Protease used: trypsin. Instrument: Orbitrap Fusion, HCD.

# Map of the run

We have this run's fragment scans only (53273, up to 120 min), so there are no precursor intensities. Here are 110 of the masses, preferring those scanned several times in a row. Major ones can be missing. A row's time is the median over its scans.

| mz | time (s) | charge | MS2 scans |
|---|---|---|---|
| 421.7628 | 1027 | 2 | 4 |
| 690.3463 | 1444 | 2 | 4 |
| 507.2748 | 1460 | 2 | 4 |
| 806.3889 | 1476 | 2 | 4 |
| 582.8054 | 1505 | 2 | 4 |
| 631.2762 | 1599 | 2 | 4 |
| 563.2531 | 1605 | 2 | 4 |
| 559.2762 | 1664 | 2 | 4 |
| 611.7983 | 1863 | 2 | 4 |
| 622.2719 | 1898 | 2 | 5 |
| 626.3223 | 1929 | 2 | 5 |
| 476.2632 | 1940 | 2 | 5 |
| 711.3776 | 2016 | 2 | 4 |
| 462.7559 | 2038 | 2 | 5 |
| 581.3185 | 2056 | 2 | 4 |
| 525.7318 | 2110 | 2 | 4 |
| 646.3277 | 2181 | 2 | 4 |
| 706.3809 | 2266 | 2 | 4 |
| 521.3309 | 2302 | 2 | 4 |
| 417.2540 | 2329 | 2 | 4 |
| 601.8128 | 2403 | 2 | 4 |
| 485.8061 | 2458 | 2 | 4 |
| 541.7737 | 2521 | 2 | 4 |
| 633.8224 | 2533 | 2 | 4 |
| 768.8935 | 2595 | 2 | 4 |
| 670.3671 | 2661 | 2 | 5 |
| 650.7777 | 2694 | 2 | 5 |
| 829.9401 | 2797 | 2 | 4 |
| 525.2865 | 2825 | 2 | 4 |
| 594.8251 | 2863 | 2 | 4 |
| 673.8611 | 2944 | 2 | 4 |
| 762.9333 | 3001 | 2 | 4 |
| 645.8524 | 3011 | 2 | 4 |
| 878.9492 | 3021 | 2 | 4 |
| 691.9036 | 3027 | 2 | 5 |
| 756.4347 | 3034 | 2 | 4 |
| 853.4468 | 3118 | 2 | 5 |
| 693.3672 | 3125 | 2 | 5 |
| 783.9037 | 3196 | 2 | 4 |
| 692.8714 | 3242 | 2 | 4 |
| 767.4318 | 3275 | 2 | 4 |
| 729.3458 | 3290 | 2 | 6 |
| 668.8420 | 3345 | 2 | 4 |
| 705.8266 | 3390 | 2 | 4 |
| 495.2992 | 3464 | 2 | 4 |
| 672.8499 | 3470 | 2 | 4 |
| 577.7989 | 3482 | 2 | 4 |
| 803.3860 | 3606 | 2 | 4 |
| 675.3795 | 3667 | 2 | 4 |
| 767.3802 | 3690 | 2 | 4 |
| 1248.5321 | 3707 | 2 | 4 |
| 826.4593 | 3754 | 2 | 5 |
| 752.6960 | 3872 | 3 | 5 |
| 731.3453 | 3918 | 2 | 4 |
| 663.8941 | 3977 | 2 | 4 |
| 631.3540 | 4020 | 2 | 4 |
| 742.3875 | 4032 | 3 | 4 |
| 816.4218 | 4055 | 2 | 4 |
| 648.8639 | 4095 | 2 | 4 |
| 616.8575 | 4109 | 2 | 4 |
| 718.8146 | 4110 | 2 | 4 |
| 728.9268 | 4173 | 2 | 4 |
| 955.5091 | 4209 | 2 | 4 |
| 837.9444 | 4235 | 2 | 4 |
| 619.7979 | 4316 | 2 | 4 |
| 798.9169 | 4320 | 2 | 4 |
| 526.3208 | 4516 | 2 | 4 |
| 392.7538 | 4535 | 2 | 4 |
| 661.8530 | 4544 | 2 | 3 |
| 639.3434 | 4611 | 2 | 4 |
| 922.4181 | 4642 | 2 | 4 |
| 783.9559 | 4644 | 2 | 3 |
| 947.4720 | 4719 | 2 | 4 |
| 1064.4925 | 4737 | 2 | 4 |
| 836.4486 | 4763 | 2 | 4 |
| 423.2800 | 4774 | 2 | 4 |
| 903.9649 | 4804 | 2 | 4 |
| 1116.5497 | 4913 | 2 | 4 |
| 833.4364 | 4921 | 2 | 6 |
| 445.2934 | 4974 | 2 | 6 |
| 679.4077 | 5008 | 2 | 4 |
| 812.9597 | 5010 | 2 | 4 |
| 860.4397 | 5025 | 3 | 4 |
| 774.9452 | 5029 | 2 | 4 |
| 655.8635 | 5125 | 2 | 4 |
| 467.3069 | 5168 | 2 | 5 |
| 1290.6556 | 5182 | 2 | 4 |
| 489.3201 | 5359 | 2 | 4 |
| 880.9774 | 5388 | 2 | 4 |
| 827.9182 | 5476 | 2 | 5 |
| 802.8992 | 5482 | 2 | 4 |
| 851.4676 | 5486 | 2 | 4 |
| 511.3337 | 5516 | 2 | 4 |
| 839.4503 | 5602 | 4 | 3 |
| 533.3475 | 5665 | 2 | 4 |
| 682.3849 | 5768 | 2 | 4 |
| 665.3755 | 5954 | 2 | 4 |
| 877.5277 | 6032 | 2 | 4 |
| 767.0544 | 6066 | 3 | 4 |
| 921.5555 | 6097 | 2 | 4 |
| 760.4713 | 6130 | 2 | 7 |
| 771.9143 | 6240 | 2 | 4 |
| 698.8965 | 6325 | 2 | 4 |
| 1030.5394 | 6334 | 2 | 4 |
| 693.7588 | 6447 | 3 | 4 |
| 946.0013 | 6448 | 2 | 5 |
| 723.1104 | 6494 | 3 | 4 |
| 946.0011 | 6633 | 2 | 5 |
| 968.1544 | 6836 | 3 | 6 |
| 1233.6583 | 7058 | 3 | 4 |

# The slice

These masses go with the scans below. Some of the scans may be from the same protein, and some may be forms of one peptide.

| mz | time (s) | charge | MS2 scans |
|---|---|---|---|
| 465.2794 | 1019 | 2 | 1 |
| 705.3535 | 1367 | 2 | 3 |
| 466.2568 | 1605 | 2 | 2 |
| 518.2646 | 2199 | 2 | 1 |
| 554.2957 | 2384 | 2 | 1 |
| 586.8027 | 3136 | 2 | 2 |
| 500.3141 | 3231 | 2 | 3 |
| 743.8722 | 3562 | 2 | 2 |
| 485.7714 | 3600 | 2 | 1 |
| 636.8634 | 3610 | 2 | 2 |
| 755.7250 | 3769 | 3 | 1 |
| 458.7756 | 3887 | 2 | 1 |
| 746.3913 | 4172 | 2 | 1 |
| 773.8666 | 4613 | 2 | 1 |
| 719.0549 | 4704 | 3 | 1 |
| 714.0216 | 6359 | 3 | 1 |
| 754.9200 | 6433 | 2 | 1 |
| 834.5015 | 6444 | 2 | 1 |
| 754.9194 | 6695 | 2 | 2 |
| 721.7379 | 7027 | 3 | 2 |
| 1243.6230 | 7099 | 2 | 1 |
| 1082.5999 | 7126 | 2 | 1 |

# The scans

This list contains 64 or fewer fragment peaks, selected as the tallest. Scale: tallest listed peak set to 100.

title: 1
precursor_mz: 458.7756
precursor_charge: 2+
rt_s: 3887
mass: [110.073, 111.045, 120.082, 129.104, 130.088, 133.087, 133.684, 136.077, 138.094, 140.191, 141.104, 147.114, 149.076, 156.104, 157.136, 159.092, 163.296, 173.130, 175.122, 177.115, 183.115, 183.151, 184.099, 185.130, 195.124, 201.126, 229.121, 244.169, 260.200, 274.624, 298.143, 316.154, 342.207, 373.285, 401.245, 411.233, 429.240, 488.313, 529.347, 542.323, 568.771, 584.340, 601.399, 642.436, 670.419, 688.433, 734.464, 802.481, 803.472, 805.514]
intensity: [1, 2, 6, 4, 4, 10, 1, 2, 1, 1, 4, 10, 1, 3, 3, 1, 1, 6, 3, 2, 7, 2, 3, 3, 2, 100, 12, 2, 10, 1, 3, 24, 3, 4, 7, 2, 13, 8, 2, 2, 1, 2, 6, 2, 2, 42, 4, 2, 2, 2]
Possible peptides:
* DLSIDIIK | 99%
Annotated peaks: 147.114 = y1 +K, 260.200 = y2 +I, 373.285 = y3 +I, 488.313 = y4 +D, 601.399 = y5 +I, 688.433 = y6 +S, 229.121 = b2 +DL, 316.154 = b3 +S, 429.240 = b4 +I, 129.104 = y1-H2O, 130.088 = y1-NH3, 670.419 = y6-H2O, 298.143 = b3-H2O, 411.233 = b4-H2O, 201.126 = a2, 401.245 = a4, 342.207 = int. IDI

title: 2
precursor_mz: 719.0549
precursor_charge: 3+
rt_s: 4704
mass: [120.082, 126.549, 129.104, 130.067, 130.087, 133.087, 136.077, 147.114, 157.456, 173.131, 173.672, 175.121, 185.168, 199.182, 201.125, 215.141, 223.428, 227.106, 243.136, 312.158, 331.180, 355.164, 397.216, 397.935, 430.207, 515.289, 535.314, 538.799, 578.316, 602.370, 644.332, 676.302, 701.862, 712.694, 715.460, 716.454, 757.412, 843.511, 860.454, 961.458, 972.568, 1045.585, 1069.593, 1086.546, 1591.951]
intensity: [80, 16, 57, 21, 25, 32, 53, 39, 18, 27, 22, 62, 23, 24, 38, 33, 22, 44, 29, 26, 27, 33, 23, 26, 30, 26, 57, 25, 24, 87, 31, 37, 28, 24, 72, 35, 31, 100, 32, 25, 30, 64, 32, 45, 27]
Possible peptides:
* SADKIELVDDPEQINSLIR | 90%
Annotated peaks: 175.121 = y1 +R, 602.370 = y5, 715.460 = y6 +I, 843.511 = y7 +Q, 972.568 = y8 +E, 1069.593 = y9 +P, 535.314 = y9^2+, 515.289 = b5, 644.332 = b6 +E, 757.412 = b7 +L, 1086.546 = b10 +VDD, 355.164 = int. PEQ

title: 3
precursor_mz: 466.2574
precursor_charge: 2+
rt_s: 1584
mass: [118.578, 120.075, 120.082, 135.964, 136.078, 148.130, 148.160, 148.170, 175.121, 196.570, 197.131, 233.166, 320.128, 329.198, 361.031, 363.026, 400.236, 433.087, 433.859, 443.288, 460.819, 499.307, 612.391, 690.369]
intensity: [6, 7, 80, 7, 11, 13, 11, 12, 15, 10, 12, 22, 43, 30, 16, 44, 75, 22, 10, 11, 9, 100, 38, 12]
Possible peptides:
* GDFLVAGPR | 99%
Annotated peaks: 175.121 = y1 +R, 329.198 = y3 +GP, 400.236 = y4 +A, 499.307 = y5 +V, 612.391 = y6 +L, 320.128 = b3 +GDF, 120.082 = imm. F

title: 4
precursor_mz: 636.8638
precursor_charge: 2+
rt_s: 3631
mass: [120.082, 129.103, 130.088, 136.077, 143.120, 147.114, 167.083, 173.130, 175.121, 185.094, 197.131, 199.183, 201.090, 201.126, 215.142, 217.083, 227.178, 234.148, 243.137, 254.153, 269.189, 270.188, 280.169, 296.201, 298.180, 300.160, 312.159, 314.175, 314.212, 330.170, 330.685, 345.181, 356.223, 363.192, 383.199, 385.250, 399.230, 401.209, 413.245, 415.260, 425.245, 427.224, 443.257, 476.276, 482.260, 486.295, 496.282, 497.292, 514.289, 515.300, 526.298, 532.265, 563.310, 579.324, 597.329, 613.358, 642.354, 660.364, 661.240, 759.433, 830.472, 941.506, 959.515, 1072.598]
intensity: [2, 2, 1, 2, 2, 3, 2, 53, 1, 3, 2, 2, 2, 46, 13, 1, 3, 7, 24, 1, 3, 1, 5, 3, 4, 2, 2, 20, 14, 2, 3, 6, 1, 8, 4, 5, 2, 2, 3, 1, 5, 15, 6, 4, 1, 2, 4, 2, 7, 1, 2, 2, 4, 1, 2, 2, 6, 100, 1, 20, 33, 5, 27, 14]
Possible peptides:
* SLLEAVPSIESK | 99%
Annotated peaks: 147.114 = y1 +K, 234.148 = y2 +S, 363.192 = y3 +E, 476.276 = y4 +I, 563.310 = y5 +S, 660.364 = y6 +P, 330.685 = y6^2+, 759.433 = y7 +V, 830.472 = y8 +A, 959.515 = y9 +E, 1072.598 = y10 +L, 201.126 = b2 +SL, 314.212 = b3 +L, 443.257 = b4 +E, 514.289 = b5 +A, 613.358 = b6 +V, 129.103 = y1-H2O, 130.088 = y1-NH3, 345.181 = y3-H2O, 642.354 = y6-H2O, 941.506 = y9-H2O, 296.201 = b3-H2O, 425.245 = b4-H2O, 496.282 = b5-H2O, 173.130 = a2, 415.260 = a4, 486.295 = a5, 167.083 = int. PS-H2O, 185.094 = int. PS, 197.131 = int. VP, 199.183 = int. LL-CO, 201.090 = int. EA, 215.142 = int. LE-CO, 217.083 = int. ES, 227.178 = int. LL, 243.137 = int. LE, 280.169 = int. PSI-H2O, 298.180 = int. PSI, 300.160 = int. EAV, 312.159 = int. SIE-H2O, 314.175 = int. LEA, 330.170 = int. SIE, 356.223 = int. LLE, 413.245 = int. LEAV, 427.224 = int. PSIE

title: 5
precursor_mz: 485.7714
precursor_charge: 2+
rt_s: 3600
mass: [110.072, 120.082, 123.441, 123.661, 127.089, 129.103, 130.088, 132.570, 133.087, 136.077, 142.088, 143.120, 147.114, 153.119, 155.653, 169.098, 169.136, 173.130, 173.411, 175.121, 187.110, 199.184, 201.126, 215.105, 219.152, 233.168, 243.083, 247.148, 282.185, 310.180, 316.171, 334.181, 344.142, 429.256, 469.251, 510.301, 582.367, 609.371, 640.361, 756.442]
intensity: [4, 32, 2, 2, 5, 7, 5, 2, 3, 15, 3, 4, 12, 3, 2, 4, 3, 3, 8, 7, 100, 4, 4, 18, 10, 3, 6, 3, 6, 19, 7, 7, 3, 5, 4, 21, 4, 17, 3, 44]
Possible peptides:
* DVFVSLYK | 99%
Annotated peaks: 147.114 = y1 +K, 310.180 = y2 +Y, 510.301 = y4 +SL, 609.371 = y5 +V, 756.442 = y6 +F, 215.105 = b2 +DV, 129.103 = y1-H2O, 130.088 = y1-NH3, 187.110 = a2, 334.181 = a3, 173.130 = int. SL-CO, 201.126 = int. SL, 219.152 = int. VF-CO, 247.148 = int. VF, 120.082 = imm. F, 136.077 = imm. Y

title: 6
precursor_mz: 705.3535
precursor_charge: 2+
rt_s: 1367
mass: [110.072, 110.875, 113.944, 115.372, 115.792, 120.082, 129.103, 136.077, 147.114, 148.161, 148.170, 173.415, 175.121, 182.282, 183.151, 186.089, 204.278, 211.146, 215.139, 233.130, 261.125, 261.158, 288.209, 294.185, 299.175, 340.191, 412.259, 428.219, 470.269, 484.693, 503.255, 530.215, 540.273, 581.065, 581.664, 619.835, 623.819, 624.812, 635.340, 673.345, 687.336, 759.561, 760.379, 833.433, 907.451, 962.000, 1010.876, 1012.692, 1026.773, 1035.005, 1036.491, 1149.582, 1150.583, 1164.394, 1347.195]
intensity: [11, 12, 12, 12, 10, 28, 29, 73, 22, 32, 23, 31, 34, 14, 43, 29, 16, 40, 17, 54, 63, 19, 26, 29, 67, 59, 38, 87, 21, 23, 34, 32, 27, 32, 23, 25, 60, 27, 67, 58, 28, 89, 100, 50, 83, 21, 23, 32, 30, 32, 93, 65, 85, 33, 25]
Possible peptides:
* YPLEFSGGQQQR | 99%
Annotated peaks: 175.121 = y1 +R, 673.345 = y6, 760.379 = y7 +S, 907.451 = y8 +F, 1036.491 = y9 +E, 1149.582 = y10 +L, 623.819 = y11^2+ +P, 261.125 = b2 +YP, 503.255 = b4 +LE, 233.130 = a2, 340.191 = int. PLE, 120.082 = imm. F, 136.077 = imm. Y, 1150.583 = y10 iso1

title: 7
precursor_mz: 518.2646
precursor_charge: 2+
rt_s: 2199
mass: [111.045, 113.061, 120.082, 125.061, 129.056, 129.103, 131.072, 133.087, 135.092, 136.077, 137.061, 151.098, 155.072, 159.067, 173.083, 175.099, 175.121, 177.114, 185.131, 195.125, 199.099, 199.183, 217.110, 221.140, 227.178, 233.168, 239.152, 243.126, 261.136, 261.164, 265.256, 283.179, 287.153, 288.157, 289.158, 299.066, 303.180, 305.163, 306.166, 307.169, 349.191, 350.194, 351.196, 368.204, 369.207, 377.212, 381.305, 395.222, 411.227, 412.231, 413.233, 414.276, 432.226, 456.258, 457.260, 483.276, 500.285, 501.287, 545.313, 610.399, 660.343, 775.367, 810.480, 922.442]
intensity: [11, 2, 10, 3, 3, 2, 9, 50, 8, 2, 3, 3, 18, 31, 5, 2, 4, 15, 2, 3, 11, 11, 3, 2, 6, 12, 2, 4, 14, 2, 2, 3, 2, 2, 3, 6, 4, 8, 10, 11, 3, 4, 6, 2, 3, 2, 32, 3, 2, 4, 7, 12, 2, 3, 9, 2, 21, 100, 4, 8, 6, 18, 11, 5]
Possible peptides:
* LFDDLEQR | 90%
Annotated peaks: 175.121 = y1 +R, 303.180 = y2 +Q, 432.226 = y3 +E, 545.313 = y4 +L, 660.343 = y5 +D, 775.367 = y6 +D, 922.442 = y7 +F, 261.164 = b2 +LF, 233.168 = a2, 120.082 = imm. F

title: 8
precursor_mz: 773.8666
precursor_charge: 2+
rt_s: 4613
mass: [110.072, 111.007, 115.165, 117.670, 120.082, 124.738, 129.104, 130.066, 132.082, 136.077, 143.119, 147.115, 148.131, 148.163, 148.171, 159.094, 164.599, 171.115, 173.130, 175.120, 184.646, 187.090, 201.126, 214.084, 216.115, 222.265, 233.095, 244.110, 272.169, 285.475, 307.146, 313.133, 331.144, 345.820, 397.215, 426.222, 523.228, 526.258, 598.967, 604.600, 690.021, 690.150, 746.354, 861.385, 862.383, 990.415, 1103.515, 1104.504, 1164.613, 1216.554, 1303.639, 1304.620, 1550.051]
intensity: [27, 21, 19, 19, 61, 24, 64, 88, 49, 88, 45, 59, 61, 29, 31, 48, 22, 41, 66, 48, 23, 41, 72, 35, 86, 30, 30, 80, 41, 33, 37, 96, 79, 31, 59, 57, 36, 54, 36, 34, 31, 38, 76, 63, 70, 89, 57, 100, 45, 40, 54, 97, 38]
Possible peptides:
* GWSLIEDGYESYK | 99%
Annotated peaks: 147.115 = y1 +K, 397.215 = y3 +SY, 526.258 = y4 +E, 746.354 = y6 +GY, 861.385 = y7 +D, 990.415 = y8 +E, 1103.515 = y9 +I, 1303.639 = y11 +SL, 244.110 = b2 +GW, 331.144 = b3 +S, 129.104 = y1-H2O, 313.133 = b3-H2O, 426.222 = b4-H2O, 216.115 = a2, 136.077 = imm. Y, 159.094 = imm. W

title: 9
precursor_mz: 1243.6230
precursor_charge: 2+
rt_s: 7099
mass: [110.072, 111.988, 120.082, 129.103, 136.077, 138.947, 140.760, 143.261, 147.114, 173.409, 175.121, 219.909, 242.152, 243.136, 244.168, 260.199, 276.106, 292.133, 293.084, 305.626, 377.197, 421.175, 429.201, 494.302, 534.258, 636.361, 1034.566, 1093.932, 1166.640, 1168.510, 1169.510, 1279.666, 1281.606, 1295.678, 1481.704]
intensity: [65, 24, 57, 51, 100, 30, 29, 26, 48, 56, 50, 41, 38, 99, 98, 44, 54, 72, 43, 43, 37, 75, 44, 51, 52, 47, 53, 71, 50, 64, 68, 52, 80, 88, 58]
Possible peptides:
* YQELEDIISILGFDELEEDSK at M+1 | 85%
Annotated peaks: 147.114 = y1 +K, 1168.510 = y10, 1281.606 = y11 +L, 1481.704 = y13 +SI, 292.133 = b2 +YQ, 421.175 = b3 +E, 534.258 = b4 +L, 129.103 = y1-H2O, 120.082 = imm. F, 136.077 = imm. Y, 1169.510 = y10 iso1

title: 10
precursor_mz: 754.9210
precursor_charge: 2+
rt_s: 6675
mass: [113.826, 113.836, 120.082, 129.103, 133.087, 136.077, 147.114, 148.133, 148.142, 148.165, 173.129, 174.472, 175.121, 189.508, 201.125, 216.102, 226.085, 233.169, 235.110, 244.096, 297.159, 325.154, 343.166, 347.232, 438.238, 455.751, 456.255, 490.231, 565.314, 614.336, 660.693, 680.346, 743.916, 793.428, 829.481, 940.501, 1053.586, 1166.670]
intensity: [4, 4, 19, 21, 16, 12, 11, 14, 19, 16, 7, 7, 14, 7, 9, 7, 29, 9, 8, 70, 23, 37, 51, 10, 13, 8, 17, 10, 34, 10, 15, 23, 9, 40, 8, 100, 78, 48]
Possible peptides:
* ENVLLFIDNIYR | 99%
Annotated peaks: 175.121 = y1 +R, 565.314 = y4 +NIY, 680.346 = y5 +D, 793.428 = y6 +I, 940.501 = y7 +F, 1053.586 = y8 +L, 1166.670 = y9 +L, 244.096 = b2 +EN, 343.166 = b3 +V, 456.255 = b4 +L, 226.085 = b2-H2O, 325.154 = b3-H2O, 438.238 = b4-H2O, 216.102 = a2, 120.082 = imm. F, 136.077 = imm. Y

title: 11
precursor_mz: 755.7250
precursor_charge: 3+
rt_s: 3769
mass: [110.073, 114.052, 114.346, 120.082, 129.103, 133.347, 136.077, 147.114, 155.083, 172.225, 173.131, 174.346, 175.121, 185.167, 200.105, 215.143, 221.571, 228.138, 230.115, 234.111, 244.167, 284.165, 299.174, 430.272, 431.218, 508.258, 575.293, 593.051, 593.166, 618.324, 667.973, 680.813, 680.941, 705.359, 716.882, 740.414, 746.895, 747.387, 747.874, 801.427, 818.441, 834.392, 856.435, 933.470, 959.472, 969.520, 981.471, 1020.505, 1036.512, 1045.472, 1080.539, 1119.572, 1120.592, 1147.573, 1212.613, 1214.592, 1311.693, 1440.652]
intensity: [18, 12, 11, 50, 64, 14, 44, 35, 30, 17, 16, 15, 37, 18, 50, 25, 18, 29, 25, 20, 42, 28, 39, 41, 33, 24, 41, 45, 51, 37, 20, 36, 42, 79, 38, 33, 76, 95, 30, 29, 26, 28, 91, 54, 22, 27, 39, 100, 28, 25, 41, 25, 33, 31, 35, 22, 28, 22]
Possible peptides:
* KPSEAGYQATLVSDISSVQER | 90%
Annotated peaks: 175.121 = y1 +R, 618.324 = y5, 705.359 = y6 +S, 818.441 = y7 +I, 933.470 = y8 +D, 1020.505 = y9 +S, 1119.572 = y10 +V, 136.077 = imm. Y

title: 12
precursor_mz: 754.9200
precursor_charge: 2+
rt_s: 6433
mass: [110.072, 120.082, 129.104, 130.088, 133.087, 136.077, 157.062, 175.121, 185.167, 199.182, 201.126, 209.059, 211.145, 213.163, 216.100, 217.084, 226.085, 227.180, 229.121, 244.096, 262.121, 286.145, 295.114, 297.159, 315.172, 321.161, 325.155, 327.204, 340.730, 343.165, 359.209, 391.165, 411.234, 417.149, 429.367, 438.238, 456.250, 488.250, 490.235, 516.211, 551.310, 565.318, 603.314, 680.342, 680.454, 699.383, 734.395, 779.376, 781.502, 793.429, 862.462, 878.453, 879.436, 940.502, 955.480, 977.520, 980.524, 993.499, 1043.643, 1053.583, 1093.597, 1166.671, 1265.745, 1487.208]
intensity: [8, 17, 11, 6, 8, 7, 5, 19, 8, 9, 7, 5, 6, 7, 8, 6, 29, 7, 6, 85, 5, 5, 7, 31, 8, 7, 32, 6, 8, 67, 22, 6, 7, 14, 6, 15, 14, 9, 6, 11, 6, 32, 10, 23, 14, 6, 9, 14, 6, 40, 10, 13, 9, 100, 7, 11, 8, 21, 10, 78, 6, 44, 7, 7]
The same precursor as scan 10, but 4 min earlier. The peaks in common include that scan's b4, y1, y4, y5, y6, y7, y8 and y9.
Possible peptides:
* ENVLLFIDNIYR | 99%
Annotated peaks: 175.121 = y1 +R, 565.318 = y4 +NIY, 680.342 = y5 +D, 793.429 = y6 +I, 940.502 = y7 +F, 1053.583 = y8 +L, 1166.671 = y9 +L, 1265.745 = y10 +V, 244.096 = b2 +EN, 343.165 = b3 +V, 456.250 = b4 +L, 321.161 = y2-NH3, 226.085 = b2-H2O, 325.155 = b3-H2O, 438.238 = b4-H2O, 699.383 = b6-NH3, 216.100 = a2, 315.172 = a3, 185.167 = int. VL-CO, 199.182 = int. LL-CO, 201.126 = int. ID-CO, 213.163 = int. VL, 227.180 = int. LL, 229.121 = int. ID, 327.204 = int. NVL, 490.235 = int. FIDN, 120.082 = imm. F, 136.077 = imm. Y

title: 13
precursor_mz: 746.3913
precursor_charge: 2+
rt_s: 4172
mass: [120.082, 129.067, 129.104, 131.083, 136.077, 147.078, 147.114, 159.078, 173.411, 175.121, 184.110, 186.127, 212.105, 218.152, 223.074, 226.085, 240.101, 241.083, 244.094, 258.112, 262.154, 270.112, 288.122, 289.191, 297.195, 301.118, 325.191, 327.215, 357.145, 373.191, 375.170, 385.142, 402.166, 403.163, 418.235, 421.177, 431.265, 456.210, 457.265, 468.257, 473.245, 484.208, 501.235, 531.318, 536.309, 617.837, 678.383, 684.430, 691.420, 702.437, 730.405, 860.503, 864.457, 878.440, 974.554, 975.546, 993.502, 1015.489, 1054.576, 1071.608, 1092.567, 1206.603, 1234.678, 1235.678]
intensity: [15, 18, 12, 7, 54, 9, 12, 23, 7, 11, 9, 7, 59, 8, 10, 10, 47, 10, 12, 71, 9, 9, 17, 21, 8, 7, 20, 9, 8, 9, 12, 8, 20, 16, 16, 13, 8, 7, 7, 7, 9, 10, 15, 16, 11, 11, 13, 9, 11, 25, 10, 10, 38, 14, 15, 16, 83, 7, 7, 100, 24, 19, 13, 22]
Possible peptides:
* EQYPNIPFQISR | 99%
Annotated peaks: 175.121 = y1 +R, 262.154 = y2 +S, 860.503 = y7, 974.554 = y8 +N, 1071.608 = y9 +P, 536.309 = y9^2+, 1234.678 = y10 +Y, 617.837 = y10^2+, 258.112 = b2 +EQ, 421.177 = b3 +Y, 1054.576 = y9-NH3, 240.101 = b2-H2O, 241.083 = b2-NH3, 403.163 = b3-H2O, 325.191 = int. PNI, 373.191 = int. PFQ, 375.170 = int. YPN, 120.082 = imm. F, 136.077 = imm. Y

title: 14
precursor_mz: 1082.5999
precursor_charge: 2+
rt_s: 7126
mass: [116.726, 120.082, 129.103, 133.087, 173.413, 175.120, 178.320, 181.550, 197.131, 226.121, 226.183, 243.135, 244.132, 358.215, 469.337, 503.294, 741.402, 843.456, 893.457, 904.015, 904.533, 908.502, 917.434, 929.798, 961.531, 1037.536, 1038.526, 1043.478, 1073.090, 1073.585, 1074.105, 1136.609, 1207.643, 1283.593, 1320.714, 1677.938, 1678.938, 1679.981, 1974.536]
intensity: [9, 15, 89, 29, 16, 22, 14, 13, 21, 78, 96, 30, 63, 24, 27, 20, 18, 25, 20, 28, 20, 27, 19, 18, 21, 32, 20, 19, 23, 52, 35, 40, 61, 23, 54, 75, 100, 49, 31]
Possible peptides:
* ELDKPFLLAVEDVFTITGR at M+1 | 90%
Annotated peaks: 175.120 = y1 +R, 908.502 = y8, 1037.536 = y9 +E, 1136.609 = y10 +V, 1207.643 = y11 +A, 1320.714 = y12 +L, 1677.938 = y15 +PFL, 243.135 = b2 +EL, 1073.090 = p-H2O^2+, 1073.585 = p-NH3^2+, 358.215 = int. PFL, 120.082 = imm. F, 1678.938 = y15 iso1

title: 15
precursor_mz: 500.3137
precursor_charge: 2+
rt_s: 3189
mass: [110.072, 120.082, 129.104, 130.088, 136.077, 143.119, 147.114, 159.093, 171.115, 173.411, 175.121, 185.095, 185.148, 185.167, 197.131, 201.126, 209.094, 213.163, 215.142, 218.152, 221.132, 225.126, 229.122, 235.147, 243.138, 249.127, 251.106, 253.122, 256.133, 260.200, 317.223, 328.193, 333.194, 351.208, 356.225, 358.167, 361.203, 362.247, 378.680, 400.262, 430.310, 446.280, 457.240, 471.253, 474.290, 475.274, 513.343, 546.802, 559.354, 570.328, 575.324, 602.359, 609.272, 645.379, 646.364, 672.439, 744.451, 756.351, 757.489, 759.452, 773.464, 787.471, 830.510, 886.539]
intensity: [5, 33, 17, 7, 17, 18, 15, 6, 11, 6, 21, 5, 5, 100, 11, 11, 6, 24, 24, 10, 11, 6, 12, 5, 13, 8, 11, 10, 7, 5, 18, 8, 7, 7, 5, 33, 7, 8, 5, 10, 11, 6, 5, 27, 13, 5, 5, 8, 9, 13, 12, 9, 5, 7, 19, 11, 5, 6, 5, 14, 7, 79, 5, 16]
Possible peptides:
* LVDLEIVAK | 99%
Annotated peaks: 147.114 = y1 +K, 218.152 = y2 +A, 317.223 = y3 +V, 430.310 = y4 +I, 559.354 = y5 +E, 672.439 = y6 +L, 787.471 = y7 +D, 886.539 = y8 +V, 213.163 = b2 +LV, 328.193 = b3 +D, 570.328 = b5 +LE, 129.104 = y1-H2O, 130.088 = y1-NH3, 201.126 = y2-NH3, 185.167 = a2, 358.167 = int. DLE, 471.253 = int. DLEI
Probable second peptide in the scan: EILAELTGR/2 at m/z 501.29, with 175.121 = y1, 243.138 = b2, 333.194 = y3, 356.225 = b3, 446.280 = y4, 575.324 = y5, 646.364 = y6, 759.452 = y7

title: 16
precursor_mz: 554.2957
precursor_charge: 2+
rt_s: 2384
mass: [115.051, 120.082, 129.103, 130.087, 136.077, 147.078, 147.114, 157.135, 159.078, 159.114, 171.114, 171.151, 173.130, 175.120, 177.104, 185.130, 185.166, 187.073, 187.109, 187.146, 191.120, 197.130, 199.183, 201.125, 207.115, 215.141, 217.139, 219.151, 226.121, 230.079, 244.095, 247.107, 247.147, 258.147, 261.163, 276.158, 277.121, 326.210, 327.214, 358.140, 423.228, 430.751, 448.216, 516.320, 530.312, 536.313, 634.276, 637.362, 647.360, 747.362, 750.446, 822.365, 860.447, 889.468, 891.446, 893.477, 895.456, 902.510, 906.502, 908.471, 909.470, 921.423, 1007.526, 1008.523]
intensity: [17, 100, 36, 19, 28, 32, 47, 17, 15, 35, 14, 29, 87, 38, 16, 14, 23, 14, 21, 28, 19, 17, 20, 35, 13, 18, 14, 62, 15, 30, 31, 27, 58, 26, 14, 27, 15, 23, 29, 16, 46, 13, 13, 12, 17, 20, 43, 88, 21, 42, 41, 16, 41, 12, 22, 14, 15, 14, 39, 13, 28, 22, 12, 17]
Possible peptides:
* GGDQITIFEK | 99%
Annotated peaks: 147.114 = y1 +K, 276.158 = y2 +E, 423.228 = y3 +F, 536.313 = y4 +I, 637.362 = y5 +T, 750.446 = y6 +I, 115.051 = b2 +GG, 230.079 = b3 +D, 358.140 = b4 +Q, 129.103 = y1-H2O, 130.087 = y1-NH3, 258.147 = y2-H2O, 430.751 = y7-H2O^2+, 120.082 = imm. F

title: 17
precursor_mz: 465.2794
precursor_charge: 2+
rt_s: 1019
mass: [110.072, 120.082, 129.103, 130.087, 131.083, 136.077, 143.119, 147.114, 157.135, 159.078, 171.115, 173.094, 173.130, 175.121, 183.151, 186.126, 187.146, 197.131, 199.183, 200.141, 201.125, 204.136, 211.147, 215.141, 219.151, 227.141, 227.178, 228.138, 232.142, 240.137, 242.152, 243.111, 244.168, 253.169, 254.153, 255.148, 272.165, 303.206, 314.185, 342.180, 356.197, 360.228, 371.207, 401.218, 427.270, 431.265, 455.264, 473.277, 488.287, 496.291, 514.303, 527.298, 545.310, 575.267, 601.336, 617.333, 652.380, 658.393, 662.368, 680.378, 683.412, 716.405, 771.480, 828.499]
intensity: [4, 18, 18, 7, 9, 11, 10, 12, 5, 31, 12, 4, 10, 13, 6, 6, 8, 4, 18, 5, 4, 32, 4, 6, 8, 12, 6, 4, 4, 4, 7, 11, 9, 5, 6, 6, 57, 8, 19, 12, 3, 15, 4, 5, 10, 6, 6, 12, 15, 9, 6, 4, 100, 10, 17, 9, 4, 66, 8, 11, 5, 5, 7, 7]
Possible peptides:
* TGLLGGAGVGK | 99%
Annotated peaks: 147.114 = y1 +K, 204.136 = y2 +G, 303.206 = y3 +V, 360.228 = y4 +G, 431.265 = y5 +A, 488.287 = y6 +G, 545.310 = y7 +G, 658.393 = y8 +L, 771.480 = y9 +L, 828.499 = y10 +G, 159.078 = b2 +TG, 272.165 = b3 +L, 129.103 = y1-H2O, 130.087 = y1-NH3, 186.126 = y2-H2O, 254.153 = b3-H2O, 131.083 = a2, 244.168 = a3, 143.119 = int. GL-CO, 171.115 = int. GL, 199.183 = int. LL-CO, 227.178 = int. LL, 228.138 = int. LGG, 243.111 = int. GGAG

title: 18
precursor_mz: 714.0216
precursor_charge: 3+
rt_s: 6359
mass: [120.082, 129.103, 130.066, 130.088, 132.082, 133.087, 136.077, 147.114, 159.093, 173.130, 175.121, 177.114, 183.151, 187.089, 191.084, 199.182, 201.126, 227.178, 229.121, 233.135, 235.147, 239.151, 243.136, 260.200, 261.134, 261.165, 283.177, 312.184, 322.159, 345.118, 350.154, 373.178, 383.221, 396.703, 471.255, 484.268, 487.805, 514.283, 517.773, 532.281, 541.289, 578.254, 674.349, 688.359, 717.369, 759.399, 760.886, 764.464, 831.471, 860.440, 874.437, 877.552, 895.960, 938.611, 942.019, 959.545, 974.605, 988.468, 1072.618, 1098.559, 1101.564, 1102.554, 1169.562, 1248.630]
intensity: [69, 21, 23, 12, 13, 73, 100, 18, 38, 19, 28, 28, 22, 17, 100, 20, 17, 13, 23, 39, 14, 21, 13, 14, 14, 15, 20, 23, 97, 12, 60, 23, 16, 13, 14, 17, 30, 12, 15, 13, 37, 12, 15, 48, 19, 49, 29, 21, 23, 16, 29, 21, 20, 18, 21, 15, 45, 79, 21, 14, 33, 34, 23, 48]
Possible peptides:
* YWASLGDVFINDAFGTAHR | 99%
Annotated peaks: 175.121 = y1 +R, 312.184 = y2 +H, 383.221 = y3 +A, 484.268 = y4 +T, 541.289 = y5 +G, 688.359 = y6 +F, 759.399 = y7 +A, 874.437 = y8 +D, 988.468 = y9 +N, 1101.564 = y10 +I, 1248.630 = y11 +F, 674.349 = y12^2+ +V, 860.440 = y16^2+, 895.960 = y17^2+ +A, 350.154 = b2 +YW, 322.159 = a2, 173.130 = int. SL-CO, 201.126 = int. SL, 261.165 = int. FI, 373.178 = int. SLGD, 120.082 = imm. F, 136.077 = imm. Y, 159.093 = imm. W

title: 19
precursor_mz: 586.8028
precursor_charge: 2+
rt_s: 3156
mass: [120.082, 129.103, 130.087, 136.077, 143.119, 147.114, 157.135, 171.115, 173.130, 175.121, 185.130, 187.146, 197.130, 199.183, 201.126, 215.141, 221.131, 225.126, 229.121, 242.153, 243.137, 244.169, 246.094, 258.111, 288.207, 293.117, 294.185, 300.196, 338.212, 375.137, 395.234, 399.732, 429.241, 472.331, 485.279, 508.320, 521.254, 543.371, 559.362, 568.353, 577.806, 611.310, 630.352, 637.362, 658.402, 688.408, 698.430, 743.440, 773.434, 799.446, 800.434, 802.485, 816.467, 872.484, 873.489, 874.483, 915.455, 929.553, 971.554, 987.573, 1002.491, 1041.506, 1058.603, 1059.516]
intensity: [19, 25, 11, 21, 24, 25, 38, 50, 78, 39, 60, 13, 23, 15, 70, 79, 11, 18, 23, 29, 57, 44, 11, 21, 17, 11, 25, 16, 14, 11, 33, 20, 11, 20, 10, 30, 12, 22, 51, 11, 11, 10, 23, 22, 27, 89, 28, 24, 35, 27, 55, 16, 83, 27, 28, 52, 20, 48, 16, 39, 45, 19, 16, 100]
Possible peptides:
* LGSDYELTFK | 99%
Annotated peaks: 147.114 = y1 +K, 294.185 = y2 +F, 395.234 = y3 +T, 508.320 = y4 +L, 637.362 = y5 +E, 800.434 = y6 +Y, 915.455 = y7 +D, 1002.491 = y8 +S, 1059.516 = y9 +G, 171.115 = b2 +LG, 129.103 = y1-H2O, 130.087 = y1-NH3, 1041.506 = y9-H2O, 521.254 = y9-H2O^2+, 143.119 = a2, 120.082 = imm. F, 136.077 = imm. Y

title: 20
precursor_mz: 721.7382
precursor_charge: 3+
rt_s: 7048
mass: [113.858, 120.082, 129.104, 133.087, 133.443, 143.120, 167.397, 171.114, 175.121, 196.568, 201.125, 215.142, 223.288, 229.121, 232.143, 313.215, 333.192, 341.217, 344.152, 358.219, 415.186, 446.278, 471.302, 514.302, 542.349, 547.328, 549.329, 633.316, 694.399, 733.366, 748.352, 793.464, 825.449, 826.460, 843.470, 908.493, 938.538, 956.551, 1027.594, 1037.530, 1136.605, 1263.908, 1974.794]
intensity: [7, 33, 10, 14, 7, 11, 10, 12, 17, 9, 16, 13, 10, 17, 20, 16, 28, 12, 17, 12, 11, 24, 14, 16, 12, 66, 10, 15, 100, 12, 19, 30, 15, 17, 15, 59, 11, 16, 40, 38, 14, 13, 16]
Possible peptides:
* ELDKPFLLAVEDVFTITGR | 99%
Annotated peaks: 175.121 = y1 +R, 232.143 = y2 +G, 333.192 = y3 +T, 446.278 = y4 +I, 547.328 = y5 +T, 694.399 = y6 +F, 793.464 = y7 +V, 908.493 = y8 +D, 1037.530 = y9 +E, 1136.605 = y10 +V, 843.470 = b7, 956.551 = b8 +L, 1027.594 = b9 +A, 514.302 = b9^2+, 825.449 = b7-H2O, 938.538 = b8-H2O, 215.142 = a2, 143.120 = int. AV-CO, 171.114 = int. AV, 201.125 = int. LD-CO, 229.121 = int. LD, 358.219 = int. PFL, 415.186 = int. AVED, 471.302 = int. PFLL, 120.082 = imm. F

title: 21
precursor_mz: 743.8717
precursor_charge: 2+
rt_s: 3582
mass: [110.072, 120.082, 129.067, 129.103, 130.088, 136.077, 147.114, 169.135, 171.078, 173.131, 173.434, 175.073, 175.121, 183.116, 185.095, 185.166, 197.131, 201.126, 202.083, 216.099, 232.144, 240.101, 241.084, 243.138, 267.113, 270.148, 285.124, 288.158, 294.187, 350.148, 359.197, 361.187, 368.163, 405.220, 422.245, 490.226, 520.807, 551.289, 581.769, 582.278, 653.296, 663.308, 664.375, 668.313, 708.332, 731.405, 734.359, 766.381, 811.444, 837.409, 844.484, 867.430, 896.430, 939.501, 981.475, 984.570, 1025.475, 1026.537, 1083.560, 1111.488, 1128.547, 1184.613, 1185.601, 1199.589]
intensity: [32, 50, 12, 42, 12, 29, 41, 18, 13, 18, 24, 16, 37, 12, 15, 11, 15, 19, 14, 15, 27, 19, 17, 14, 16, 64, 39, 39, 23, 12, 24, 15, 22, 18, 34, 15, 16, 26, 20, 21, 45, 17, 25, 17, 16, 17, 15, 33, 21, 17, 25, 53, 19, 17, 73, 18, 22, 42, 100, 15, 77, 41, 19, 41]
Possible peptides:
* SSLAFNTIYEEGR | 99%
Annotated peaks: 175.121 = y1 +R, 232.144 = y2 +G, 361.187 = y3 +E, 490.226 = y4 +E, 653.296 = y5 +Y, 766.381 = y6 +I, 867.430 = y7 +T, 981.475 = y8 +N, 1128.547 = y9 +F, 1199.589 = y10 +A, 175.073 = b2 +SS, 288.158 = b3 +L, 359.197 = b4 +A, 270.148 = b3-H2O, 120.082 = imm. F, 136.077 = imm. Y

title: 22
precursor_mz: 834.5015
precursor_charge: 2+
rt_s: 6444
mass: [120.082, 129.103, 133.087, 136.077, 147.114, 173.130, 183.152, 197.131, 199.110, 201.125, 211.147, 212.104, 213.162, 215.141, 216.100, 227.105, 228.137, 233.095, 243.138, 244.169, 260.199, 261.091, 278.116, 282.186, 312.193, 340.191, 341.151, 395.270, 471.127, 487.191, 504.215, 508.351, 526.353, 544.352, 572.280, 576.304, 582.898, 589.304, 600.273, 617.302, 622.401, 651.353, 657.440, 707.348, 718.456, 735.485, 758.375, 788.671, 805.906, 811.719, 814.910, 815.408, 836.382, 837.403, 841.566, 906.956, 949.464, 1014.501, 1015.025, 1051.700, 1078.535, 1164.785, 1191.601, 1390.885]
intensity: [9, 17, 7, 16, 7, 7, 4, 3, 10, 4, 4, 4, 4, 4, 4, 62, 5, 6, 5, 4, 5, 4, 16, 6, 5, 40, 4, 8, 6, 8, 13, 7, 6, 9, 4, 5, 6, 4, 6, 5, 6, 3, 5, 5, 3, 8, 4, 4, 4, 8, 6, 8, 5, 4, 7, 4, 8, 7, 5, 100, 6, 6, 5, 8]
Possible peptides:
* YNPEIPIALINIVAK | 99%
Annotated peaks: 147.114 = y1 +K, 544.352 = y5, 657.440 = y6 +I, 841.566 = y8 +AL, 1051.700 = y10 +PI, 526.353 = y10^2+, 1164.785 = y11 +I, 582.898 = y11^2+, 1390.885 = y13 +PE, 278.116 = b2 +YN, 504.215 = b4 +PE, 617.302 = b5 +I, 129.103 = y1-H2O, 201.125 = y2-NH3, 261.091 = b2-NH3, 487.191 = b4-NH3, 600.273 = b5-NH3, 589.304 = a5, 282.186 = int. PIA, 340.191 = int. PEI, 341.151 = int. NPE, 395.270 = int. IPIA, 622.401 = int. PIALIN, 136.077 = imm. Y

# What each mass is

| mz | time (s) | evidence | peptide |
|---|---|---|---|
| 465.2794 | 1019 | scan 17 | TGLLGGAGVGK |
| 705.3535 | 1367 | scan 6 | YPLEFSGGQQQR |
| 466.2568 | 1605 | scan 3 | GDFLVAGPR |
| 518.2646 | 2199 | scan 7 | LFDDLEQR |
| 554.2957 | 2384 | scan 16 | GGDQITIFEK |
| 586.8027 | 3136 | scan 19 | LGSDYELTFK |
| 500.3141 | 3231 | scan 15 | LVDLEIVAK |
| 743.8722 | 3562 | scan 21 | SSLAFNTIYEEGR |
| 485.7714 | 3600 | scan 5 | DVFVSLYK |
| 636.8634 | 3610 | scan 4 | SLLEAVPSIESK |
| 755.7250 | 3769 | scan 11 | KPSEAGYQATLVSDISSVQER |
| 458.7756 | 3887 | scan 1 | DLSIDIIK |
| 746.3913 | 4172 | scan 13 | EQYPNIPFQISR |
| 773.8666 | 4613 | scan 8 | GWSLIEDGYESYK |
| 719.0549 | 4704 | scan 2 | SADKIELVDDPEQINSLIR |
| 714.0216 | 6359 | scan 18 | YWASLGDVFINDAFGTAHR |
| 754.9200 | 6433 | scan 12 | ENVLLFIDNIYR |
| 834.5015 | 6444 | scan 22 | YNPEIPIALINIVAK |
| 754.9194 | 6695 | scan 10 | ENVLLFIDNIYR |
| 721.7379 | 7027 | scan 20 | ELDKPFLLAVEDVFTITGR |
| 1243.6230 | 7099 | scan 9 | YQELEDIISILGFDELEEDSK at M+1 |
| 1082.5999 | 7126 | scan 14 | ELDKPFLLAVEDVFTITGR at M+1 |